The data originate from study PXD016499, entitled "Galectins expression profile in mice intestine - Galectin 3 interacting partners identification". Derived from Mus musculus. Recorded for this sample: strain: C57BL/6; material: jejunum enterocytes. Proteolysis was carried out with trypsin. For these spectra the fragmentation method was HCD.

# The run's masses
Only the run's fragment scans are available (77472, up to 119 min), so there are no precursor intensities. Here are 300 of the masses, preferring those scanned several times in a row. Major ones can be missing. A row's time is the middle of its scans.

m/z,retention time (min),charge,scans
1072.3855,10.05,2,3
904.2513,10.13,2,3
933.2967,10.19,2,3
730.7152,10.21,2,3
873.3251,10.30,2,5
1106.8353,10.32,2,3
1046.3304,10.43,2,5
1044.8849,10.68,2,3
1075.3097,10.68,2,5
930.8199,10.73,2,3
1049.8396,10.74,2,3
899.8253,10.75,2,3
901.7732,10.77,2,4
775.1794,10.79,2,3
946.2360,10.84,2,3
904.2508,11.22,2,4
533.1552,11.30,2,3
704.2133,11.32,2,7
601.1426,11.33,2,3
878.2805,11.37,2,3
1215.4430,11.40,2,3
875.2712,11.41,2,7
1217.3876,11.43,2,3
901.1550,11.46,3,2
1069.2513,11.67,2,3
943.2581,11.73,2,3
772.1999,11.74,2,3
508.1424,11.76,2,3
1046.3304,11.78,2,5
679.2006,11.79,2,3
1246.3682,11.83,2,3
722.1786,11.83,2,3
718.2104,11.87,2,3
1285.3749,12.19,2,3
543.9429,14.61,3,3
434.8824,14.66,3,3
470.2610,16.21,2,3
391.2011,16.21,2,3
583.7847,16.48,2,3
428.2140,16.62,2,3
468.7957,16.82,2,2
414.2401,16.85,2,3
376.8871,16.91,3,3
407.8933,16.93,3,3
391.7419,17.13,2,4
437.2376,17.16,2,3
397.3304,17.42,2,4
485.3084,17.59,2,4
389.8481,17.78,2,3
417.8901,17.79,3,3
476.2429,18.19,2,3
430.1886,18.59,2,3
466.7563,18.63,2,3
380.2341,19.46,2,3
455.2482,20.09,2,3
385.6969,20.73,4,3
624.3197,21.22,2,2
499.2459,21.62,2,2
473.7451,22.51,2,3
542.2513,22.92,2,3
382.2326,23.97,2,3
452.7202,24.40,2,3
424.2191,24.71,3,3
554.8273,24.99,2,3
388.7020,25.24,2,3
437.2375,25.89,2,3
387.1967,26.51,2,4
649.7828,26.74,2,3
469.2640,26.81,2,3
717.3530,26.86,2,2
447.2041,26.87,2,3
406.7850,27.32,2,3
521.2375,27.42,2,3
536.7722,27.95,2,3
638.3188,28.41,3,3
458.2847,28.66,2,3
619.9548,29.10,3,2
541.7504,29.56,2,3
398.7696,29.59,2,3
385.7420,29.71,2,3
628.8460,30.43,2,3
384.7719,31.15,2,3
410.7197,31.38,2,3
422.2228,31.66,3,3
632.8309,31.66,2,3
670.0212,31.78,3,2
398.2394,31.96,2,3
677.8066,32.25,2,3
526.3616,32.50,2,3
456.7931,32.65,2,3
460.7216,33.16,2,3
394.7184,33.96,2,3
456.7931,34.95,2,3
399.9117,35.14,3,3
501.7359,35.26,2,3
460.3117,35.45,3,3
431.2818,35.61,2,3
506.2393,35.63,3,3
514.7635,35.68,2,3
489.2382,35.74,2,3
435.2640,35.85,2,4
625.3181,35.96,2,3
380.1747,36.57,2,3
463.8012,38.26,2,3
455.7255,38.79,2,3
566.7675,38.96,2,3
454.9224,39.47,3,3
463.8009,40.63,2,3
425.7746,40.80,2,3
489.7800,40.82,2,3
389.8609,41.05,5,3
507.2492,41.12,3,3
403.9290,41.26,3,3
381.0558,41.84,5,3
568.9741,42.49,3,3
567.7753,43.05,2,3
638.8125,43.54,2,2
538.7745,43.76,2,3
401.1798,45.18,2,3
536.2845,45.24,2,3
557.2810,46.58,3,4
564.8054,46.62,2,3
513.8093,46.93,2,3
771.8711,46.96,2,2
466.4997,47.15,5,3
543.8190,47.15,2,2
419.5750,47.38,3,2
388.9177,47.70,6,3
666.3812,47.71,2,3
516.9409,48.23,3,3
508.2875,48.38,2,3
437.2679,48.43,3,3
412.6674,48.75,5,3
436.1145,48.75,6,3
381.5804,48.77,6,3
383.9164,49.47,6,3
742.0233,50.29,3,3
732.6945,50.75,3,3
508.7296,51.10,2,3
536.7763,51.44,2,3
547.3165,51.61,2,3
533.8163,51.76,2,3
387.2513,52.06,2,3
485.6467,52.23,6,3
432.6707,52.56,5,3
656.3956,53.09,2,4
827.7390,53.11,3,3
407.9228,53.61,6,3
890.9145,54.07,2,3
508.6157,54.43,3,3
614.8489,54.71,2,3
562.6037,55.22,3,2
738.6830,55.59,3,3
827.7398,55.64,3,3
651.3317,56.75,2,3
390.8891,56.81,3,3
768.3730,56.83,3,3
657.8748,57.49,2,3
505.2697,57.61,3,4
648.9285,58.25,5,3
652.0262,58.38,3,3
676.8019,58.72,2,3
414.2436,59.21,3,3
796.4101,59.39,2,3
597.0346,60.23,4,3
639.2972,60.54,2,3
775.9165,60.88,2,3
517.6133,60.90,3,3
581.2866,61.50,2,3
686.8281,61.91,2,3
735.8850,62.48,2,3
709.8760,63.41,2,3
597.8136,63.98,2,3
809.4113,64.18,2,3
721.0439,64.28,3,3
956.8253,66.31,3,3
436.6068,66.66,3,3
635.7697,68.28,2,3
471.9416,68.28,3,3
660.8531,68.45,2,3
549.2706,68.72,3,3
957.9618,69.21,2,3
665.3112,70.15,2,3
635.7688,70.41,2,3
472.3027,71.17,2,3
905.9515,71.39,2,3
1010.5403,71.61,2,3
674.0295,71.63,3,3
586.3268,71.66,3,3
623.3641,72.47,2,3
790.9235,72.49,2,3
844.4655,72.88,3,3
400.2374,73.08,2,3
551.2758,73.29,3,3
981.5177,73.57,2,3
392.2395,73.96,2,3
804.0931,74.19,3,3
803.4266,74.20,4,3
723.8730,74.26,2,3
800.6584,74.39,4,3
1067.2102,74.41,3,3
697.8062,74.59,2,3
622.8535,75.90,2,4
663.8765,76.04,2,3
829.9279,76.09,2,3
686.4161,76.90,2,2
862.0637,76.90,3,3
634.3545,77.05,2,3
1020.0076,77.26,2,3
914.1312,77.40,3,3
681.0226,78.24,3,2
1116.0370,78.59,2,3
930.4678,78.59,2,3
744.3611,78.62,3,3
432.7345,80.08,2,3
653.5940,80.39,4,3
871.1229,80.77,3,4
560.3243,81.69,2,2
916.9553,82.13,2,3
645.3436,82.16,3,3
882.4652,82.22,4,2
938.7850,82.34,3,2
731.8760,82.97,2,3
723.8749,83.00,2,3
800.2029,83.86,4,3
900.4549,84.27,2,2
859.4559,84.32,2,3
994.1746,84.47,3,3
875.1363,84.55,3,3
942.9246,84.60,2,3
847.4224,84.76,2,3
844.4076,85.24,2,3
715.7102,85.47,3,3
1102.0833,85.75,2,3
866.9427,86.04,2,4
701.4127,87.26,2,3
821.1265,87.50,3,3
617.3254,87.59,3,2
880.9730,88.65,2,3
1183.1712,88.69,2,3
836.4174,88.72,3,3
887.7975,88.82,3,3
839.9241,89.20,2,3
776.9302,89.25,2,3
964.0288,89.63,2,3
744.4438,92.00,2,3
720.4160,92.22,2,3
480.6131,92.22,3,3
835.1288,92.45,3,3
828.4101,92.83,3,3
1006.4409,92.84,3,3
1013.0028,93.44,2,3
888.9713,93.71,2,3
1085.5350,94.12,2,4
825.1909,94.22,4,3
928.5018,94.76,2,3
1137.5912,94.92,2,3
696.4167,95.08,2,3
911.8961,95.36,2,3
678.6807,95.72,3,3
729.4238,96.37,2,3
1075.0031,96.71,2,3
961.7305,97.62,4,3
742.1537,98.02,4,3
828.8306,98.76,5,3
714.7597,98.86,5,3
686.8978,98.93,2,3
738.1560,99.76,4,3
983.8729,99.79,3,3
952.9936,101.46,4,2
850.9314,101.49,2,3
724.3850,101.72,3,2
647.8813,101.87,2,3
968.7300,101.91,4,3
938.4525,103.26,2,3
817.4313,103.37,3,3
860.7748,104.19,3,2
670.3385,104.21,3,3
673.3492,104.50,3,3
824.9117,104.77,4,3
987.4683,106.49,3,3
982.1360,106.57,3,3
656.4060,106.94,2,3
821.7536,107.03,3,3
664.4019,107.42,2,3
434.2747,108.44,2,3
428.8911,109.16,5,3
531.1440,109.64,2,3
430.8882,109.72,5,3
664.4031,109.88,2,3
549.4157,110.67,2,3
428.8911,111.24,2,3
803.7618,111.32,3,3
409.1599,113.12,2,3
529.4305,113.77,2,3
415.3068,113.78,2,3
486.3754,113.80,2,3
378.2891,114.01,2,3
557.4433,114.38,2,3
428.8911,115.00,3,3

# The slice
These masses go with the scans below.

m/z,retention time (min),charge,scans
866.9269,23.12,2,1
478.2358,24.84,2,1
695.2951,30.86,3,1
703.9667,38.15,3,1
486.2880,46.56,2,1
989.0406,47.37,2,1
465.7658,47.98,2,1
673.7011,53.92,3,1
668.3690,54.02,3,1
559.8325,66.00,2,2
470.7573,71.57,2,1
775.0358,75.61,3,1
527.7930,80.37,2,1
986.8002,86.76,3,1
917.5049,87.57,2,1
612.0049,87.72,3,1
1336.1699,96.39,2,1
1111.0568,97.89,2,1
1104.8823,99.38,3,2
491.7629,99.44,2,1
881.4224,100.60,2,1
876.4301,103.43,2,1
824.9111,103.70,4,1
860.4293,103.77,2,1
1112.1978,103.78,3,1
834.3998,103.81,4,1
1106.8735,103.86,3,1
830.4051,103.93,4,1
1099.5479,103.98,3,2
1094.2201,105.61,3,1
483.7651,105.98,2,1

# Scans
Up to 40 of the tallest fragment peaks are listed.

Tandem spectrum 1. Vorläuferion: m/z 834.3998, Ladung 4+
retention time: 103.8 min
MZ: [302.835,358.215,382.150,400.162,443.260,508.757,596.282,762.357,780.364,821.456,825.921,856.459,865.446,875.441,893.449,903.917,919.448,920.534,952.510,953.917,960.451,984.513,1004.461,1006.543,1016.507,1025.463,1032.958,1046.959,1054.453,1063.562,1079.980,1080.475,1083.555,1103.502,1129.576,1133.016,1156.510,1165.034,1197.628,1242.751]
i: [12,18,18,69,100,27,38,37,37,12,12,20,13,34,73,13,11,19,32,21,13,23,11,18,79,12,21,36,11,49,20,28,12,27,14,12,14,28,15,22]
Ranking:
1. DFHPVPSIIGINNDEYGWILPTIM(+15.99)DPAQK and a calcium ion in place of two protons (+37.947 Da), position not fixed by the fragments (prob. 0.40)
Identified fragments: y4 = 443.260, y8 = 919.448, y9 = 1016.507, y9 2+ = 508.757, y10 = 1129.576, y18 2+ = 1079.980, y20 2+ = 1165.034, b3 = 400.162, b5 = 596.282, b7 = 780.364, b8 = 893.449, b9 = 1006.543, b10 = 1063.562, b17 2+ = 953.917, b18 2+ = 1046.959, b19 2+ = 1103.502, y9-CH4SO = 952.510, y20-NH3 2+ = 1156.510, b3-H2O = 382.150, b7-H2O = 762.357, b8-H2O = 875.441, y18 2+ M+1 = 1080.475

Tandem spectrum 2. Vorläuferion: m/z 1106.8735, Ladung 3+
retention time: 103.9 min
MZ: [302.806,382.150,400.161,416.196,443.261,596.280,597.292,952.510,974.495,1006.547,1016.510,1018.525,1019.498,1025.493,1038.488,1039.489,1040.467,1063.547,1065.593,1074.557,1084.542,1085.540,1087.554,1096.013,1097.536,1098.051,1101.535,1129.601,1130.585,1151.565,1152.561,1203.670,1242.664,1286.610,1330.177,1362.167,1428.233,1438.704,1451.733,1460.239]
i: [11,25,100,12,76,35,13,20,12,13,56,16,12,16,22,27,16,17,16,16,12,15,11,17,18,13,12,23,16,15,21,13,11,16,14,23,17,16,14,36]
Ranking:
1. DFHPVPSIIGINNDEYGWILPTIM(+15.99)DPAQK with a sodium ion in place of a proton (+21.982 Da) (unlocalised) (prob. 0.40)
Identified fragments: y4 = 443.261, y9 = 1016.510, y10 = 1129.601, y11 = 1242.664, y24 2+ = 1362.167, y26 2+ = 1460.239, b3 = 400.161, b5 = 596.280, b9 = 1006.547, b10 = 1063.547, b25 2+ = 1438.704, y9-CH4SO = 952.510, y10-CH4SO = 1065.593, y24-CH4SO 2+ = 1330.177, y26-CH4SO 2+ = 1428.233, y26-NH3 2+ = 1451.733, b3-H2O = 382.150, p-CH4SO 3+ = 1085.540

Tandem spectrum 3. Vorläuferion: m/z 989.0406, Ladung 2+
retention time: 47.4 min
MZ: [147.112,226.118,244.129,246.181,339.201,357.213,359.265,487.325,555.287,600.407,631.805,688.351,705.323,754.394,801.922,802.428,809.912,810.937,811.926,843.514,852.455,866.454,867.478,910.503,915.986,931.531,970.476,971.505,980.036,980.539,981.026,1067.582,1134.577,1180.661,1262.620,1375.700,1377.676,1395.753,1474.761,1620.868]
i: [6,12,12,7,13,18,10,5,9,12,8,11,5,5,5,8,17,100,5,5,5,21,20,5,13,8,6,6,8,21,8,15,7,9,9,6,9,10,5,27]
Ranking:
1. DKLPQSQLSHQDLQLVK (prob. 0.99)
Identified fragments: y1 = 147.112, y2 = 246.181, y3 = 359.265, y4 = 487.325, y5 = 600.407, y9 = 1067.582, y10 = 1180.661, y12 = 1395.753, y14 = 1620.868, y14 2+ = 810.937, y15 2+ = 867.478, y16 2+ = 931.531, b2 = 244.129, b3 = 357.213, b8 = 910.503, b12 = 1377.676, b14 2+ = 809.912, b15 2+ = 866.454, b16 2+ = 915.986, y14-NH3 2+ = 802.428, b2-H2O = 226.118, b3-H2O = 339.201, p-H2O 2+ = 980.036

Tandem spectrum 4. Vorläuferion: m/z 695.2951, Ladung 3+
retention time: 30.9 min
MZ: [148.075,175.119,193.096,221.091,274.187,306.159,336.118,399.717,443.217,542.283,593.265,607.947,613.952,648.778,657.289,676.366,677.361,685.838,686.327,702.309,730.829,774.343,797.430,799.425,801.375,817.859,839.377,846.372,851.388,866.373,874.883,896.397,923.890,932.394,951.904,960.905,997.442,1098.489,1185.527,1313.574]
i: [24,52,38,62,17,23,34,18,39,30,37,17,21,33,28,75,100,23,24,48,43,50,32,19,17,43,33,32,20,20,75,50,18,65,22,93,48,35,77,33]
Ranking:
1. YGDGGSSFQSTTGHC(+57.02)VHMR (prob. 0.99)
Identified fragments: y1 = 175.119, y2 = 306.159, y3 = 443.217, y4 = 542.283, y5 = 702.309, y6 = 839.377, y7 = 896.397, y8 = 997.442, y9 = 1098.489, y10 = 1185.527, y10 2+ = 593.265, y11 = 1313.574, y11 2+ = 657.289, y12 2+ = 730.829, y13 2+ = 774.343, y14 2+ = 817.859, y15 2+ = 846.372, y16 2+ = 874.883, y17 2+ = 932.394, y18 2+ = 960.905, b2 = 221.091, b3 = 336.118, y11-NH3 2+ = 648.778, y16-NH3 2+ = 866.373, y18-H2O 2+ = 951.904, a2 = 193.096

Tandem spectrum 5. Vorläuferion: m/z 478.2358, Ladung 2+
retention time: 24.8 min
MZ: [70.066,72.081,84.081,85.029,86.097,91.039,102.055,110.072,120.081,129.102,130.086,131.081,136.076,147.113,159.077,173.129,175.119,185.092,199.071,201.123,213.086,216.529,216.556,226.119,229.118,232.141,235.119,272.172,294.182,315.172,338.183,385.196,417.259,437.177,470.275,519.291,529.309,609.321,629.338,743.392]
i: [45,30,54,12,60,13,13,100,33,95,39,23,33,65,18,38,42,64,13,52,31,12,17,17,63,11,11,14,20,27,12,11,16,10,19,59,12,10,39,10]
Ranking:
1. (+26.02)-DASHPQFK (prob. 0.70)
Identified fragments: y1 = 147.113, y2 = 294.182, y4 = 519.291, y6 = 743.392, b2 = 213.086, b4 = 437.177, y1-H2O = 129.102, y1-NH3 = 130.086, a2 = 185.092, immonium P = 70.066, immonium K-NH3 = 84.081, immonium H = 110.072, immonium F = 120.081

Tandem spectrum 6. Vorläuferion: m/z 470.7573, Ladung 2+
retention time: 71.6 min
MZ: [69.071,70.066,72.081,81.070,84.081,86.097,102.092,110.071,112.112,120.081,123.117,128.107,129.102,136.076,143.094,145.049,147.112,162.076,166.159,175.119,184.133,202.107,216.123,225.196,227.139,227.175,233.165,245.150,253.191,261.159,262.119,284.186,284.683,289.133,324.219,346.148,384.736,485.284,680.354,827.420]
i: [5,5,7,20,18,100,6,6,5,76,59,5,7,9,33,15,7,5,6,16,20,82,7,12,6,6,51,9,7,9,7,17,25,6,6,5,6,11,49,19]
Ranking:
1. IFGGFLMR (prob. 0.90)
Identified fragments: y1 = 175.119, y6 = 680.354, y7 = 827.420, b2 = 261.159, y2-NH3 = 289.133, a2 = 233.165, int FGG = 262.119, immonium L/I = 86.097, immonium F = 120.081

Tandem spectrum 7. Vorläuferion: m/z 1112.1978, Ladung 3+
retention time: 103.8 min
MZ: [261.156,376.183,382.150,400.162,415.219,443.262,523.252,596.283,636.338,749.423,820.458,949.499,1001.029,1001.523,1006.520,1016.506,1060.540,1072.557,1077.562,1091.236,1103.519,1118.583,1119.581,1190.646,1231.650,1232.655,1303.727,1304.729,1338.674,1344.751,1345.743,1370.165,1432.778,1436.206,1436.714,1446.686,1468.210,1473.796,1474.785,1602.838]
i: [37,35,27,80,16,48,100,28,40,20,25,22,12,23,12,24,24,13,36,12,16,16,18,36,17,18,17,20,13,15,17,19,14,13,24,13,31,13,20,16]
Ranking:
1. DFHPVPSIIGINNDEYGWILPTIM(+15.99)DPAQK with a calcium ion in place of two protons (+37.947 Da); the site is not settled (prob. 0.40)
Identified fragments: y4 = 443.262, y9 = 1016.506, y24 2+ = 1370.165, y26 2+ = 1468.210, b3 = 400.162, b5 = 596.283, b9 = 1006.520, b19 2+ = 1103.519, b25 2+ = 1446.686, b3-H2O = 382.150

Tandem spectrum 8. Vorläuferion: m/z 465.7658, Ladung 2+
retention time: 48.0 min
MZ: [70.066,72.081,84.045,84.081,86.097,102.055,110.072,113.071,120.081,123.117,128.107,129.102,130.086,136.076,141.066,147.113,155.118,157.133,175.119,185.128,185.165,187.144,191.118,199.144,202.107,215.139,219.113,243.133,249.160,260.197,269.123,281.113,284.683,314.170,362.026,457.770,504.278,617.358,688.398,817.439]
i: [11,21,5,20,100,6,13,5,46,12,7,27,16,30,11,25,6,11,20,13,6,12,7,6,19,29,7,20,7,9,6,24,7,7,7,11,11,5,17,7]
Ranking:
1. IEALSLER (prob. 0.80)
2. LEALESLR (prob. 0.15)
Identified fragments (first sequence): y1 = 175.119, y4 = 504.278, y5 = 617.358, y6 = 688.398, y7 = 817.439, b2 = 243.133, b3 = 314.170, a2 = 215.139, immonium E-H2O = 84.045, immonium L/I = 86.097, immonium E = 102.055

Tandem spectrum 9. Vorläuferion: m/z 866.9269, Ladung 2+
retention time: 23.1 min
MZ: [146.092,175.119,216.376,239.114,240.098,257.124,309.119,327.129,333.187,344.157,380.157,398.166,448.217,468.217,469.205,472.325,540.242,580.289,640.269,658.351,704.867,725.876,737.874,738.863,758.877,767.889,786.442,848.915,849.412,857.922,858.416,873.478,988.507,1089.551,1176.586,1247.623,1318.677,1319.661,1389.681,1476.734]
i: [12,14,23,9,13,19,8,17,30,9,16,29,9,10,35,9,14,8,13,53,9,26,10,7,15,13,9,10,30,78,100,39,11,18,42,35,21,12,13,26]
Ranking:
1. QQSAAASTDSKPIDASR (prob. 0.99)
Identified fragments: y1 = 175.119, y3 = 333.187, y4 = 448.217, y6 = 658.351, y7 = 786.442, y8 = 873.478, y9 = 988.507, y10 = 1089.551, y11 = 1176.586, y12 = 1247.623, y13 = 1318.677, y14 = 1389.681, y15 = 1476.734, y15 2+ = 738.863, b2 = 257.124, b3 = 344.157, y11-NH3 2+ = 580.289, b2-H2O = 239.114, b2-NH3 = 240.098, b3-NH3 = 327.129, b4-NH3 = 398.166, b5-H2O = 468.217, b5-NH3 = 469.205, b6-NH3 = 540.242, p-H2O 2+ = 857.922, p-NH3 2+ = 858.416

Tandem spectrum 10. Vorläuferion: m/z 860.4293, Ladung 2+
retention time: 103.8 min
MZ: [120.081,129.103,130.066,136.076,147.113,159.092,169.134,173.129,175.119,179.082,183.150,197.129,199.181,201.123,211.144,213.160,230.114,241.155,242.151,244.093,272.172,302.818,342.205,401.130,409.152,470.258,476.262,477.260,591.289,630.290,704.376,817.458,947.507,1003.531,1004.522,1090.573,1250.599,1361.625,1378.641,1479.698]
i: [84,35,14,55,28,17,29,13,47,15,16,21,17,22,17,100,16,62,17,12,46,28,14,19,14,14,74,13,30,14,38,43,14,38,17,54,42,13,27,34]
Ranking:
1. (+26.02)-TLTQC(+57.02)SWLLDGFPR (prob. 0.85)
Identified fragments: y1 = 175.119, y2 = 272.172, y4 = 476.262, y5 = 591.289, y6 = 704.376, y7 = 817.458, y8 = 1003.531, y9 = 1090.573, y10 = 1250.599, y11 = 1378.641, y12 = 1479.698, b2 = 241.155, b3 = 342.205, b4 = 470.258, b5 = 630.290, y11-NH3 = 1361.625, a2 = 213.160, int TQ = 230.114, immonium F = 120.081, immonium W = 159.092

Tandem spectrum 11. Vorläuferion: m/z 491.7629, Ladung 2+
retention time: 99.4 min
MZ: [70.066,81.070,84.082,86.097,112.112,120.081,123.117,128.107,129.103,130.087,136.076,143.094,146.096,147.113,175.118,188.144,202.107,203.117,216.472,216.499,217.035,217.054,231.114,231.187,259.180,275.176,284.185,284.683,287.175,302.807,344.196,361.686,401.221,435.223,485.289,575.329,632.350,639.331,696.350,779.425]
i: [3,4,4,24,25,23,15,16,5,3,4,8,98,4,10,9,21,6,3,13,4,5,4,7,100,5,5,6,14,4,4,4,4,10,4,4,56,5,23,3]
Ranking:
1. (+26.02)-IFGGFLM(+15.99)R (prob. 0.40)
Identified fragments: y1 = 175.118, y5 = 639.331, y6 = 696.350, b2 = 287.175, b3 = 344.196, b4 = 401.221, y5-CH4SO = 575.329, y6-CH4SO = 632.350, y7-CH4SO = 779.425, a1 = 112.112, a2 = 259.180, immonium L/I = 86.097, immonium F = 120.081

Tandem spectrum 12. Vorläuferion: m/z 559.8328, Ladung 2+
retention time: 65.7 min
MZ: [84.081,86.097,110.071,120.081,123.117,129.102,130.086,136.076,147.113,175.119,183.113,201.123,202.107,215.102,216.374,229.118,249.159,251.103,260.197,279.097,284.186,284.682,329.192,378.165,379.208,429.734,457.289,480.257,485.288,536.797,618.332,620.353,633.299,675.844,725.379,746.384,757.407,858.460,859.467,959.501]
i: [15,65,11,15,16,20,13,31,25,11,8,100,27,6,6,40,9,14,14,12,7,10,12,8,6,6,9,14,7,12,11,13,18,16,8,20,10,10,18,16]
Ranking:
1. RDFVDLIIK (prob. 0.98)
Identified fragments: y1 = 147.113, y2 = 260.197, b5 = 633.299, b6 = 746.384, b7 = 859.467, y1-H2O = 129.102, y1-NH3 = 130.086, immonium K-NH3 = 84.081, immonium L/I = 86.097, immonium F = 120.081
Probable second peptide in the scan: DLVDYITTHYKGPR, charge 3, m/z 559.96; its peaks: y1 = 175.119, b2 = 229.118, y3 = 329.192, y4 = 457.289, y5 = 620.353, y6 = 757.407, y7 = 858.460, y8 = 959.501

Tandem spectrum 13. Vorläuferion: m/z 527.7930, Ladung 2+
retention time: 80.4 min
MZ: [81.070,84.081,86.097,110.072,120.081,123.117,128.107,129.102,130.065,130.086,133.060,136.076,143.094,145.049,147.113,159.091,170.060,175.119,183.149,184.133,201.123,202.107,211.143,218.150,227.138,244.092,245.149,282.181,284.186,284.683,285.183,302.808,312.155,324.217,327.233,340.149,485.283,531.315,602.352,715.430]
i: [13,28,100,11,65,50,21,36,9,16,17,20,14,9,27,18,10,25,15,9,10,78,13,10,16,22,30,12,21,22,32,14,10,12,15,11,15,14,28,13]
Ranking:
1. (-17.03)-QEVLAELAAK (prob. 0.99)
Identified fragments: y1 = 147.113, y2 = 218.150, y5 = 531.315, y6 = 602.352, y7 = 715.430, b3 = 340.149, y1-H2O = 129.102, y1-NH3 = 130.086, y2-NH3 = 201.123, a3 = 312.155, immonium K-NH3 = 84.081, immonium L/I = 86.097

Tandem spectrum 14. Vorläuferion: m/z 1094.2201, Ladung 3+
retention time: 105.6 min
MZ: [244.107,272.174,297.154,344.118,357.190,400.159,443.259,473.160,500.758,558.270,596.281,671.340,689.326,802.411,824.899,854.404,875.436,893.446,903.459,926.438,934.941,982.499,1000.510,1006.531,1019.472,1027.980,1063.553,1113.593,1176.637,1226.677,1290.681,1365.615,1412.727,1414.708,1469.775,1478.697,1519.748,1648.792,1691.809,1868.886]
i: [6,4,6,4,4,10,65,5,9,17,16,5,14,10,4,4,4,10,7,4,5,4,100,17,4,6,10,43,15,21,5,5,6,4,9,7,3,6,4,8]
Ranking:
1. DFHPVPSIIGINNDEYGWILPTIMDPAQK (prob. 0.99)
Identified fragments: y4 = 443.259, y6 = 689.326, y7 = 802.411, y8 = 903.459, y9 = 1000.510, y9 2+ = 500.758, y10 = 1113.593, y11 = 1226.677, y13 = 1469.775, b3 = 400.159, b5 = 596.281, b8 = 893.446, b9 = 1006.531, b10 = 1063.553, b11 = 1176.637, b12 = 1290.681, b14 = 1519.748, b15 = 1648.792, b15 2+ = 824.899, b17 = 1868.886, b17 2+ = 934.941, b18 2+ = 1027.980, y9-H2O = 982.499, b8-H2O = 875.436, b18-NH3 2+ = 1019.472, int GW = 244.107, int PAQ = 297.154, int NND = 344.118, int GWI = 357.190, int NNDE = 473.160

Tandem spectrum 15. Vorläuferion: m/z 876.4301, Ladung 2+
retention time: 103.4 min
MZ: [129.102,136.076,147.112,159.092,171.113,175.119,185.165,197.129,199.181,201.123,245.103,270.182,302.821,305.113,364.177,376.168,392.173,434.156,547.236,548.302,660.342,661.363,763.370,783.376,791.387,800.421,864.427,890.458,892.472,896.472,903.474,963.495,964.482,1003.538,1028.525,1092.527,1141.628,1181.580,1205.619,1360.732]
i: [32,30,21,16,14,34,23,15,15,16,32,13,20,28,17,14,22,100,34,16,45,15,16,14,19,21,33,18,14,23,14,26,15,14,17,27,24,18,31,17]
Ranking:
1. (+42.01)-FDEILEVSDGIM(+15.99)VAR (prob. 0.85)
Identified fragments: y1 = 175.119, y8 = 864.427, y9 = 963.495, y10 = 1092.527, y11 = 1205.619, b2 = 305.113, b3 = 434.156, b4 = 547.236, y11-CH4SO = 1141.628

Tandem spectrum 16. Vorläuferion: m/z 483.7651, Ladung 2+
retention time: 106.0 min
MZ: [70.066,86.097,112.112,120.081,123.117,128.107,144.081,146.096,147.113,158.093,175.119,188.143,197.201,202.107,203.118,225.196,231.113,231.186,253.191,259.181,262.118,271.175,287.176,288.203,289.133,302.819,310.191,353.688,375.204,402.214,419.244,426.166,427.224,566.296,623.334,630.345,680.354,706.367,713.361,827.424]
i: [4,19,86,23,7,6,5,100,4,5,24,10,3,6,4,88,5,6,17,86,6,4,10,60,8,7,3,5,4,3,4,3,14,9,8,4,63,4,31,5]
Relative to scan 6, the neutral mass is about 26.02 Da heavier. Shared peaks include that scan's y1, y6 and y7. Moved by the same mass: scan 6's b2 to 287.176.
Ranking:
1. (+26.02)-IFGGFLMR (prob. 0.85)
Identified fragments: y1 = 175.119, y3 = 419.244, y5 = 623.334, y6 = 680.354, y7 = 827.424, b2 = 287.176, y1-NH3 = 158.093, y2-NH3 = 289.133, y3-NH3 = 402.214, a1 = 112.112, a2 = 259.181, int FGG = 262.118, int GGFL = 375.204, immonium L/I = 86.097, immonium F = 120.081

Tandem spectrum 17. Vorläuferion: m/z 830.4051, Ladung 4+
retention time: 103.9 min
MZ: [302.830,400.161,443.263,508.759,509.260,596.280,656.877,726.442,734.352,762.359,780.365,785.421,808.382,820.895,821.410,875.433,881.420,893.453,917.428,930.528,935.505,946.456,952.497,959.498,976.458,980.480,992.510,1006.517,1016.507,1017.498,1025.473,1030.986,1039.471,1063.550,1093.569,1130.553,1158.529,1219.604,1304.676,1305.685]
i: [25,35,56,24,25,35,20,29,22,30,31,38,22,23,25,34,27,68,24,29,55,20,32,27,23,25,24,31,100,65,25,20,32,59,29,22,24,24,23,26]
Ranking:
1. DFHPVPSIIGINNDEYGWILPTIM(+15.99)DPAQK with a sodium ion in place of a proton (+21.982 Da); the site is not settled (prob. 0.40)
Identified fragments: y4 = 443.263, y9 = 1016.507, y9 2+ = 508.759, b3 = 400.161, b5 = 596.280, b7 = 780.365, b8 = 893.453, b9 = 1006.517, b10 = 1063.550, b16 2+ = 917.428, b7-H2O = 762.359, b8-H2O = 875.433, y9 2+ M+1 = 509.260

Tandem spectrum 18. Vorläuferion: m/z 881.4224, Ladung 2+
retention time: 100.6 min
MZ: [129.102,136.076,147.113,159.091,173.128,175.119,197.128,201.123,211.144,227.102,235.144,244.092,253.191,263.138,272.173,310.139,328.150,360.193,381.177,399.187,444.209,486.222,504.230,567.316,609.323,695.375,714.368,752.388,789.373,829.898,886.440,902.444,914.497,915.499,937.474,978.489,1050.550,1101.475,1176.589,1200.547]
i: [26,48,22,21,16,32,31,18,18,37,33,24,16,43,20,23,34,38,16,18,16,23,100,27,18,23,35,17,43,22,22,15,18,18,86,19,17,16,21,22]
Ranking:
1. YVLWVDDDFLFSDK (prob. 0.90)
Identified fragments: y1 = 147.113, y5 = 609.323, y9 = 1101.475, y10 = 1200.547, b2 = 263.138, y1-H2O = 129.102, a2 = 235.144, immonium Y = 136.076, immonium W = 159.091

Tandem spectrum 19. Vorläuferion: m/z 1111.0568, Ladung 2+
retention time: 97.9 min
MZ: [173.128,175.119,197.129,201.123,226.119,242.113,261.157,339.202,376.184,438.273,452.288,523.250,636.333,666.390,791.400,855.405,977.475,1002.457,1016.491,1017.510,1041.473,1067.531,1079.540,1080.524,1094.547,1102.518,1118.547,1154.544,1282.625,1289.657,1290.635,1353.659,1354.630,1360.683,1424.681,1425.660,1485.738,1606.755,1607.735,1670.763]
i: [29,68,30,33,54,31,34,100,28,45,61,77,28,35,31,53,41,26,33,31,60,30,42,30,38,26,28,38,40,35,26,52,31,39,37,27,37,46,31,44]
Ranking:
1. LPQLVDMAAQIADGM(+15.99)AYIER (prob. 0.99)
Identified fragments: y1 = 175.119, y7 = 855.405, y9 = 1041.473, y10 = 1154.544, y11 = 1282.625, y12 = 1353.659, y13 = 1424.681, y15 = 1670.763, b3 = 339.202, b4 = 452.288, b6 = 666.390, y9-CH4SO = 977.475, y12-CH4SO = 1289.657, y13-CH4SO = 1360.683, y15-CH4SO = 1606.755, p-NH3 2+ = 1102.518, int PQLV = 438.273

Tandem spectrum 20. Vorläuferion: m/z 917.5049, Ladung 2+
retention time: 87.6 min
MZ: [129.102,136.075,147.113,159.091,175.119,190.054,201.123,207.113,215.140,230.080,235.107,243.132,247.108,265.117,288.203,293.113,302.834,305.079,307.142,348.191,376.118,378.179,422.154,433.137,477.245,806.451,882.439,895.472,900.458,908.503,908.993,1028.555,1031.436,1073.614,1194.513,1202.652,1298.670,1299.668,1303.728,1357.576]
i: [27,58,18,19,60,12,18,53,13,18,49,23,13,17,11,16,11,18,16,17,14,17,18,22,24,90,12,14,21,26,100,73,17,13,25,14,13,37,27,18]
Ranking:
1. RTQLGLLMDGFNSLLR (prob. 0.60)
Identified fragments: y1 = 175.119, y2 = 288.203, y7 = 806.451, b9 = 1028.555, p-H2O 2+ = 908.503, p-NH3 2+ = 908.993
Probable second peptide in the scan: SFLEYYDFYEVAC(+57.02)K, charge 2, m/z 917.41; its peaks: y1 = 147.113, b2 = 235.107, y2 = 307.142, b3 = 348.191, y3 = 378.179, y9 = 1194.513, y10 = 1357.576

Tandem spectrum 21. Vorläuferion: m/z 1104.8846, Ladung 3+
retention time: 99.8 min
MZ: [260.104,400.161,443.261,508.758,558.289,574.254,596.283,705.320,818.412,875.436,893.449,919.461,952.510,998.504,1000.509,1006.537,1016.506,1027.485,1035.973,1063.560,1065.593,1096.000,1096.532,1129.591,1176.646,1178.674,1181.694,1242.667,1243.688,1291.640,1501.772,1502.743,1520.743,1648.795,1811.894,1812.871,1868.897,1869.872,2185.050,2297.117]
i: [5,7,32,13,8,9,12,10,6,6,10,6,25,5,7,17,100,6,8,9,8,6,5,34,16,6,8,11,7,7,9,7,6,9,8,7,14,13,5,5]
Compared with scan 14, the neutral mass is about 31.99 Da heavier. Shared peaks include that scan's b5, b8, b9, b10, b11, b15, b17 and y4. Shifted by that mass: that scan's y13 to 1501.772.
Ranking:
1. DFHPVPSIIGINNDEYGW(+15.99)ILPTIM(+15.99)DPAQK (prob. 0.90)
Identified fragments: y4 = 443.261, y5 = 558.289, y6 = 705.320, y7 = 818.412, y8 = 919.461, y9 = 1016.506, y9 2+ = 508.758, y10 = 1129.591, y11 = 1242.667, y13 = 1501.772, b3 = 400.161, b5 = 596.283, b8 = 893.449, b9 = 1006.537, b10 = 1063.560, b11 = 1176.646, b15 = 1648.795, b17 = 1868.897, b18 2+ = 1035.973, b20 = 2297.117, y9-CH4SO = 952.510, y9-H2O = 998.504, y10-CH4SO = 1065.593, y11-CH4SO = 1178.674, b8-H2O = 875.436, b14-NH3 = 1502.743, b18-NH3 2+ = 1027.485, int GW(+15.99) = 260.104, int PTIM(+15.99)D = 574.254

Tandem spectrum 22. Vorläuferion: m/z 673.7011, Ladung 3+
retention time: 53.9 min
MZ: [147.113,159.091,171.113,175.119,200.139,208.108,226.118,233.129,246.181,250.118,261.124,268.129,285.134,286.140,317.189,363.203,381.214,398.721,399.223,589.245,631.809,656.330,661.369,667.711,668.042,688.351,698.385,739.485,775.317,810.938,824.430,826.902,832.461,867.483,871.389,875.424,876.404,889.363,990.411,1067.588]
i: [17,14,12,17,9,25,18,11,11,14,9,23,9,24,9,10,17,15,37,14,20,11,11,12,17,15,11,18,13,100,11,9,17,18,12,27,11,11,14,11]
Ranking:
1. (+42.01)-DKLPQSQLSHQDLQLVK (prob. 0.40)
Identified fragments: y1 = 147.113, y2 = 246.181, y9 = 1067.588, y12 2+ = 698.385, y14 2+ = 810.938, y15 2+ = 867.483, b2 = 286.140, b3 = 399.223, b2-H2O = 268.129, b3-H2O = 381.214

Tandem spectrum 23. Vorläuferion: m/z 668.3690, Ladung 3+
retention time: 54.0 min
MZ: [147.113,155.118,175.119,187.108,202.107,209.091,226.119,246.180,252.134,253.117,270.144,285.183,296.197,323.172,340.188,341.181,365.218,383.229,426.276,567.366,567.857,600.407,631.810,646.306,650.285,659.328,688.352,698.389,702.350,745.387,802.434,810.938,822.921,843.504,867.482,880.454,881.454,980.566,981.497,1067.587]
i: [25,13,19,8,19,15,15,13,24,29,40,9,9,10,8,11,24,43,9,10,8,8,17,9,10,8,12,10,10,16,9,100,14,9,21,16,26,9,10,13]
Compared with scan 3, the neutral mass is about 26.02 Da heavier. Shared peaks include that scan's y1, y2, y5, y9, y14 2+ and y15 2+. Shifted by that mass, divided by the ion's charge: scan 3's b2 to 270.144, b3 to 383.229, b14 2+ to 822.921.
Ranking:
1. (+26.02)-DKLPQSQLSHQDLQLVK (prob. 0.90)
Identified fragments: y1 = 147.113, y2 = 246.180, y5 = 600.407, y7 = 843.504, y8 = 980.566, y9 = 1067.587, y12 2+ = 698.389, y14 2+ = 810.938, y15 2+ = 867.482, b2 = 270.144, b3 = 383.229, b12 2+ = 702.350, b14 2+ = 822.921, y14-NH3 2+ = 802.434, b2-H2O = 252.134, b2-NH3 = 253.117, b3-H2O = 365.218, int PQ = 226.119

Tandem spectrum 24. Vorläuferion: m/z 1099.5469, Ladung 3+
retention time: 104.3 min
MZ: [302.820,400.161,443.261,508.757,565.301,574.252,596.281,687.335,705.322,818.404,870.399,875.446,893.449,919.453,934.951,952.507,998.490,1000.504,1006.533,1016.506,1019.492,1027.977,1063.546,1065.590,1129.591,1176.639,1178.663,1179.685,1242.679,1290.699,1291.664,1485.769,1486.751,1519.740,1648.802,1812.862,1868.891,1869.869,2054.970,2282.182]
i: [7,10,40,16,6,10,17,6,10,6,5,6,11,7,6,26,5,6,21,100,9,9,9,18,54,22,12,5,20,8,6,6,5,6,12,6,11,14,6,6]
Relative to scan 21, this peptide measures about 16.01 Da lighter. Shared peaks include that scan's y4, y6, y7, y8, y9, y9 2+, y10 and y11. Shifted by that mass, divided by the ion's charge: that scan's b18 2+ to 1027.977, y13 to 1485.769.
Ranking:
1. DFHPVPSIIGINNDEYGWILPTIM(+15.99)DPAQK (prob. 0.99)
Identified fragments: y4 = 443.261, y6 = 705.322, y7 = 818.404, y8 = 919.453, y9 = 1016.506, y9 2+ = 508.757, y10 = 1129.591, y10 2+ = 565.301, y11 = 1242.679, y13 = 1485.769, b3 = 400.161, b5 = 596.281, b8 = 893.449, b9 = 1006.533, b10 = 1063.546, b11 = 1176.639, b12 = 1290.699, b14 = 1519.740, b15 = 1648.802, b17 = 1868.891, b17 2+ = 934.951, b18 = 2054.970, b18 2+ = 1027.977, y9-CH4SO = 952.507, y9-H2O = 998.490, y10-CH4SO = 1065.590, b8-H2O = 875.446, int PTIM(+15.99)D = 574.252

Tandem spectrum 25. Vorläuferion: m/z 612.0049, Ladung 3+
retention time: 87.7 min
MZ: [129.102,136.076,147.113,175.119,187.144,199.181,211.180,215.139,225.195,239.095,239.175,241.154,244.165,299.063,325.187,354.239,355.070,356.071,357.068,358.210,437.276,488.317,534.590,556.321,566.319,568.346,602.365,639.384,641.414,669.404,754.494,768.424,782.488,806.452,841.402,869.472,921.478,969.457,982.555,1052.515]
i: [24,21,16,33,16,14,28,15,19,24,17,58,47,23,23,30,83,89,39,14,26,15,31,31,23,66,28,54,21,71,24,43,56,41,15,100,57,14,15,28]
Ranking:
1. RTQLGLLMDGFNSLLR (prob. 0.99)
Identified fragments: y1 = 175.119, y4 = 488.317, y5 = 602.365, y7 = 806.452, y8 = 921.478, y9 = 1052.515, b5 = 556.321, b6 = 669.404, b7 = 782.488, a6 = 641.414, a7 = 754.494

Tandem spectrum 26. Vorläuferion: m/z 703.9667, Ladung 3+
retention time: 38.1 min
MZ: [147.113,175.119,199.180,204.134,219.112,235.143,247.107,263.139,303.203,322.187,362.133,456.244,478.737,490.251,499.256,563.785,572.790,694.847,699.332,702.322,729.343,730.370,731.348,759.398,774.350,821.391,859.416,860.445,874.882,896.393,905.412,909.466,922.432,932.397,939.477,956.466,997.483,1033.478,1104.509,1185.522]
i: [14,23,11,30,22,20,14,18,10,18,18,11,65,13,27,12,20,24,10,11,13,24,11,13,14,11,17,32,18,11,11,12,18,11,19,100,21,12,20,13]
Ranking:
1. (+26.02)-YGDGGSSFQSTTGHC(+57.02)VHMR (prob. 0.35)
Identified fragments: y1 = 175.119, y5 = 702.322, y7 = 896.393, y10 = 1185.522, y13 2+ = 774.350, y16 2+ = 874.882, y17 2+ = 932.397, b2 = 247.107, b3 = 362.133, a2 = 219.112

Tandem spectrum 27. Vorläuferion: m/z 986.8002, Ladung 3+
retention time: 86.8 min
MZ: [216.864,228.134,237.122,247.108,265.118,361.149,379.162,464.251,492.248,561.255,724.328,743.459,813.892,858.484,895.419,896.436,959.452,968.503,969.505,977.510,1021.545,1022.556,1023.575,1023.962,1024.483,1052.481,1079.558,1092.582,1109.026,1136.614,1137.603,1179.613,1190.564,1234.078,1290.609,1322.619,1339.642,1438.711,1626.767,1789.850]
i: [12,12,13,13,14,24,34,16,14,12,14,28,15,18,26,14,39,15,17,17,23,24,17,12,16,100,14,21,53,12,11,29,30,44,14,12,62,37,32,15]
Ranking:
1. YTNLSYIGEGAYGMVC(+57.02)SAYDNLNKVR (prob. 0.99)
Identified fragments: y6 = 743.459, y7 = 858.484, y8 = 1021.545, y9 = 1092.582, y10 = 1179.613, y11 = 1339.642, y12 = 1438.711, y14 = 1626.767, y14 2+ = 813.892, y15 = 1789.850, y15 2+ = 895.419, y17 2+ = 959.452, y18 2+ = 1023.962, y19 2+ = 1052.481, y20 2+ = 1109.026, y21 2+ = 1190.564, y22 2+ = 1234.078, y23 2+ = 1290.609, b2 = 265.118, b3 = 379.162, b4 = 492.248, y11-NH3 = 1322.619, b2-H2O = 247.108, b3-H2O = 361.149, b6-H2O = 724.328, a2 = 237.122, a4 = 464.251, int NL = 228.134, y8 M+1 = 1022.556

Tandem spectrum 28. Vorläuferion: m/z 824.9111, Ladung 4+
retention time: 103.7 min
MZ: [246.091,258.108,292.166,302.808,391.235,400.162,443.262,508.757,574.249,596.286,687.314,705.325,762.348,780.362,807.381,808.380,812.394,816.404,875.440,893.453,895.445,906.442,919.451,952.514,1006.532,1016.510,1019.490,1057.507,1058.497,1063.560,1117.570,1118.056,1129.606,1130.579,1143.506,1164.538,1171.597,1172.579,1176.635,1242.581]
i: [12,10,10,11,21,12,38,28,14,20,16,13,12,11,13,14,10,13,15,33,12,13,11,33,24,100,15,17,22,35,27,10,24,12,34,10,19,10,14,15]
Same neutral mass as scan 24, at another charge. Recurring here: that scan's b10, b11, y4, y6, y8, y9, y9 2+ and y10.
Ranking:
1. DFHPVPSIIGINNDEYGWILPTIM(+15.99)DPAQK (prob. 0.90)
Identified fragments: y4 = 443.262, y6 = 705.325, y8 = 919.451, y9 = 1016.510, y9 2+ = 508.757, y10 = 1129.606, b3 = 400.162, b5 = 596.286, b7 = 780.362, b8 = 893.453, b9 = 1006.532, b10 = 1063.560, b11 = 1176.635, b16 2+ = 906.442, y6-H2O = 687.314, y9-CH4SO = 952.514, b7-H2O = 762.348, b8-H2O = 875.440, b15-NH3 2+ = 816.404, b18-NH3 2+ = 1019.490

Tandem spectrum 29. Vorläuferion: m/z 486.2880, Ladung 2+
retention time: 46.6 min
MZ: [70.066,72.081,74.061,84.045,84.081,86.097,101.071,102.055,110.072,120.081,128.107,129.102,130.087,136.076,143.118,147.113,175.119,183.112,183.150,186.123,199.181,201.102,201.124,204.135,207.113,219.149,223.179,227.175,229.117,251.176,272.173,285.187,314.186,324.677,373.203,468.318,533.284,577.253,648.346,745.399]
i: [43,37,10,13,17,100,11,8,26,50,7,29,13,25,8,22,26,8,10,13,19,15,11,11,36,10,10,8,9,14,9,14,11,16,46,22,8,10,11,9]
Ranking:
1. ILPPYVNR (prob. 0.30)
Identified fragments: y1 = 175.119, y5 = 648.346, y5 2+ = 324.677, y6 = 745.399, y6 2+ = 373.203, b2 = 227.175, y4-H2O = 533.284, a2 = 199.181, immonium P = 70.066, immonium V = 72.081, immonium L/I = 86.097, immonium Y = 136.076

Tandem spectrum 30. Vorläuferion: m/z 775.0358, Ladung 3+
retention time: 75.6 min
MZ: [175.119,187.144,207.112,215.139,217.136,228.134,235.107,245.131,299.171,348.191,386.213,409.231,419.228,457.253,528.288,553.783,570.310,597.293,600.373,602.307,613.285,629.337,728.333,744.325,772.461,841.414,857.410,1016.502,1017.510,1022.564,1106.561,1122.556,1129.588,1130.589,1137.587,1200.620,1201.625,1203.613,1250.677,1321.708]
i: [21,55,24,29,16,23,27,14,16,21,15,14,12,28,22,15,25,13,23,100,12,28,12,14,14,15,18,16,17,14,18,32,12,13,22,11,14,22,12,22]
Ranking:
1. TIIDM(+15.99)SSANGVDYVIMGMPHR (prob. 0.55)
2. TIIDMSSANGVDYVIMGM(+15.99)PHR (prob. 0.20)
3. TIIDMSSANGVDYVIM(+15.99)GMPHR (prob. 0.15)
Identified fragments (first sequence): y1 = 175.119, y3 = 409.231, y5 = 597.293, y6 = 728.333, y7 = 841.414, b2 = 215.139, a2 = 187.144
Probable second peptide in the scan: SFLALDWDPDLKK, charge 2, m/z 774.41; its peaks: b2 = 235.107, b3 = 348.191, b4 = 419.228, y5 = 600.373, y8 = 1016.502, y9 = 1129.588, y10 = 1200.620

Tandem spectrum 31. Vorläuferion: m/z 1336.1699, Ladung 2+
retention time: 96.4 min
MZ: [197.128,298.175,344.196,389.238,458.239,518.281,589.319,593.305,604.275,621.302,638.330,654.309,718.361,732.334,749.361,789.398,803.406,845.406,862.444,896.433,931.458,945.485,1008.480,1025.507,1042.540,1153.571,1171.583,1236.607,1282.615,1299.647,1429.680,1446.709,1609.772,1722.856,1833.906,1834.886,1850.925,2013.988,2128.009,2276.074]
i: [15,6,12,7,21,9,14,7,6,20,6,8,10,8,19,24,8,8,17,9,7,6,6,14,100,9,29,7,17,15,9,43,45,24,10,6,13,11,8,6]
Ranking:
1. SIPVFNYQLYFQEPGVAEAELEK (prob. 0.99)
Identified fragments: y3 = 389.238, y4 = 518.281, y5 = 589.319, y6 = 718.361, y7 = 789.398, y9 = 945.485, y10 = 1042.540, y11 = 1171.583, y12 = 1299.647, y13 = 1446.709, y14 = 1609.772, y15 = 1722.856, y16 = 1850.925, y17 = 2013.988, y18 = 2128.009, b3 = 298.175, y10-NH3 = 1025.507, y11-H2O = 1153.571, y12-NH3 = 1282.615, y13-NH3 = 1429.680, b7-H2O = 803.406, b8-H2O = 931.458, int PV = 197.128, int PVF = 344.196, int PVFN = 458.239, int PVFNY = 621.302, int PVFNYQ = 749.361

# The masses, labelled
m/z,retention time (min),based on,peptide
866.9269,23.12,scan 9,QQSAAASTDSKPIDASR
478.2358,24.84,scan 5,(+26.02)-DASHPQFK (uncertain)
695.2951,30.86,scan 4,YGDGGSSFQSTTGHC(+57.02)VHMR
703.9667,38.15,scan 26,(+26.02)-YGDGGSSFQSTTGHC(+57.02)VHMR (only a guess)
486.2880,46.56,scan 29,ILPPYVNR (only a guess)
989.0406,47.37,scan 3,DKLPQSQLSHQDLQLVK
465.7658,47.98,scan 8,IEALSLER (uncertain)
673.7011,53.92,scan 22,(+42.01)-DKLPQSQLSHQDLQLVK (only a guess)
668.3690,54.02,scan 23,(+26.02)-DKLPQSQLSHQDLQLVK
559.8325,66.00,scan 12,RDFVDLIIK
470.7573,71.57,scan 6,IFGGFLMR
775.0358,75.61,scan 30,TIIDM(+15.99)SSANGVDYVIMGMPHR (site uncertain)
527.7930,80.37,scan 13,(-17.03)-QEVLAELAAK
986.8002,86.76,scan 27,YTNLSYIGEGAYGMVC(+57.02)SAYDNLNKVR
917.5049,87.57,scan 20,RTQLGLLMDGFNSLLR (uncertain)
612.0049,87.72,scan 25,RTQLGLLMDGFNSLLR
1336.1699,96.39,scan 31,SIPVFNYQLYFQEPGVAEAELEK
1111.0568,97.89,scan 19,LPQLVDMAAQIADGM(+15.99)AYIER
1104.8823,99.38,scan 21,DFHPVPSIIGINNDEYGW(+15.99)ILPTIM(+15.99)DPAQK
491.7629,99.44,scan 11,(+26.02)-IFGGFLM(+15.99)R (only a guess)
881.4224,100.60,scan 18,YVLWVDDDFLFSDK
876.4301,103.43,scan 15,(+42.01)-FDEILEVSDGIM(+15.99)VAR
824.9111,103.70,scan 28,DFHPVPSIIGINNDEYGWILPTIM(+15.99)DPAQK
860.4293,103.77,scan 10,(+26.02)-TLTQC(+57.02)SWLLDGFPR
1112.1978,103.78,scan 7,DFHPVPSIIGINNDEYGWILPTIM(+15.99)DPAQK + a calcium ion in place of two protons (+37.947 Da) (site open) (only a guess)
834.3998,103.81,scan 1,DFHPVPSIIGINNDEYGWILPTIM(+15.99)DPAQK + a calcium ion in place of two protons (+37.947 Da) (site open) (only a guess)
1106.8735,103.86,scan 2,DFHPVPSIIGINNDEYGWILPTIM(+15.99)DPAQK with a sodium ion in place of a proton (+21.982 Da) (unlocalised) (only a guess)
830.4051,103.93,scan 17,DFHPVPSIIGINNDEYGWILPTIM(+15.99)DPAQK with a sodium ion in place of a proton (+21.982 Da) (unlocalised) (only a guess)
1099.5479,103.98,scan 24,DFHPVPSIIGINNDEYGWILPTIM(+15.99)DPAQK
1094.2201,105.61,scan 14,DFHPVPSIIGINNDEYGWILPTIMDPAQK
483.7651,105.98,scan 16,(+26.02)-IFGGFLMR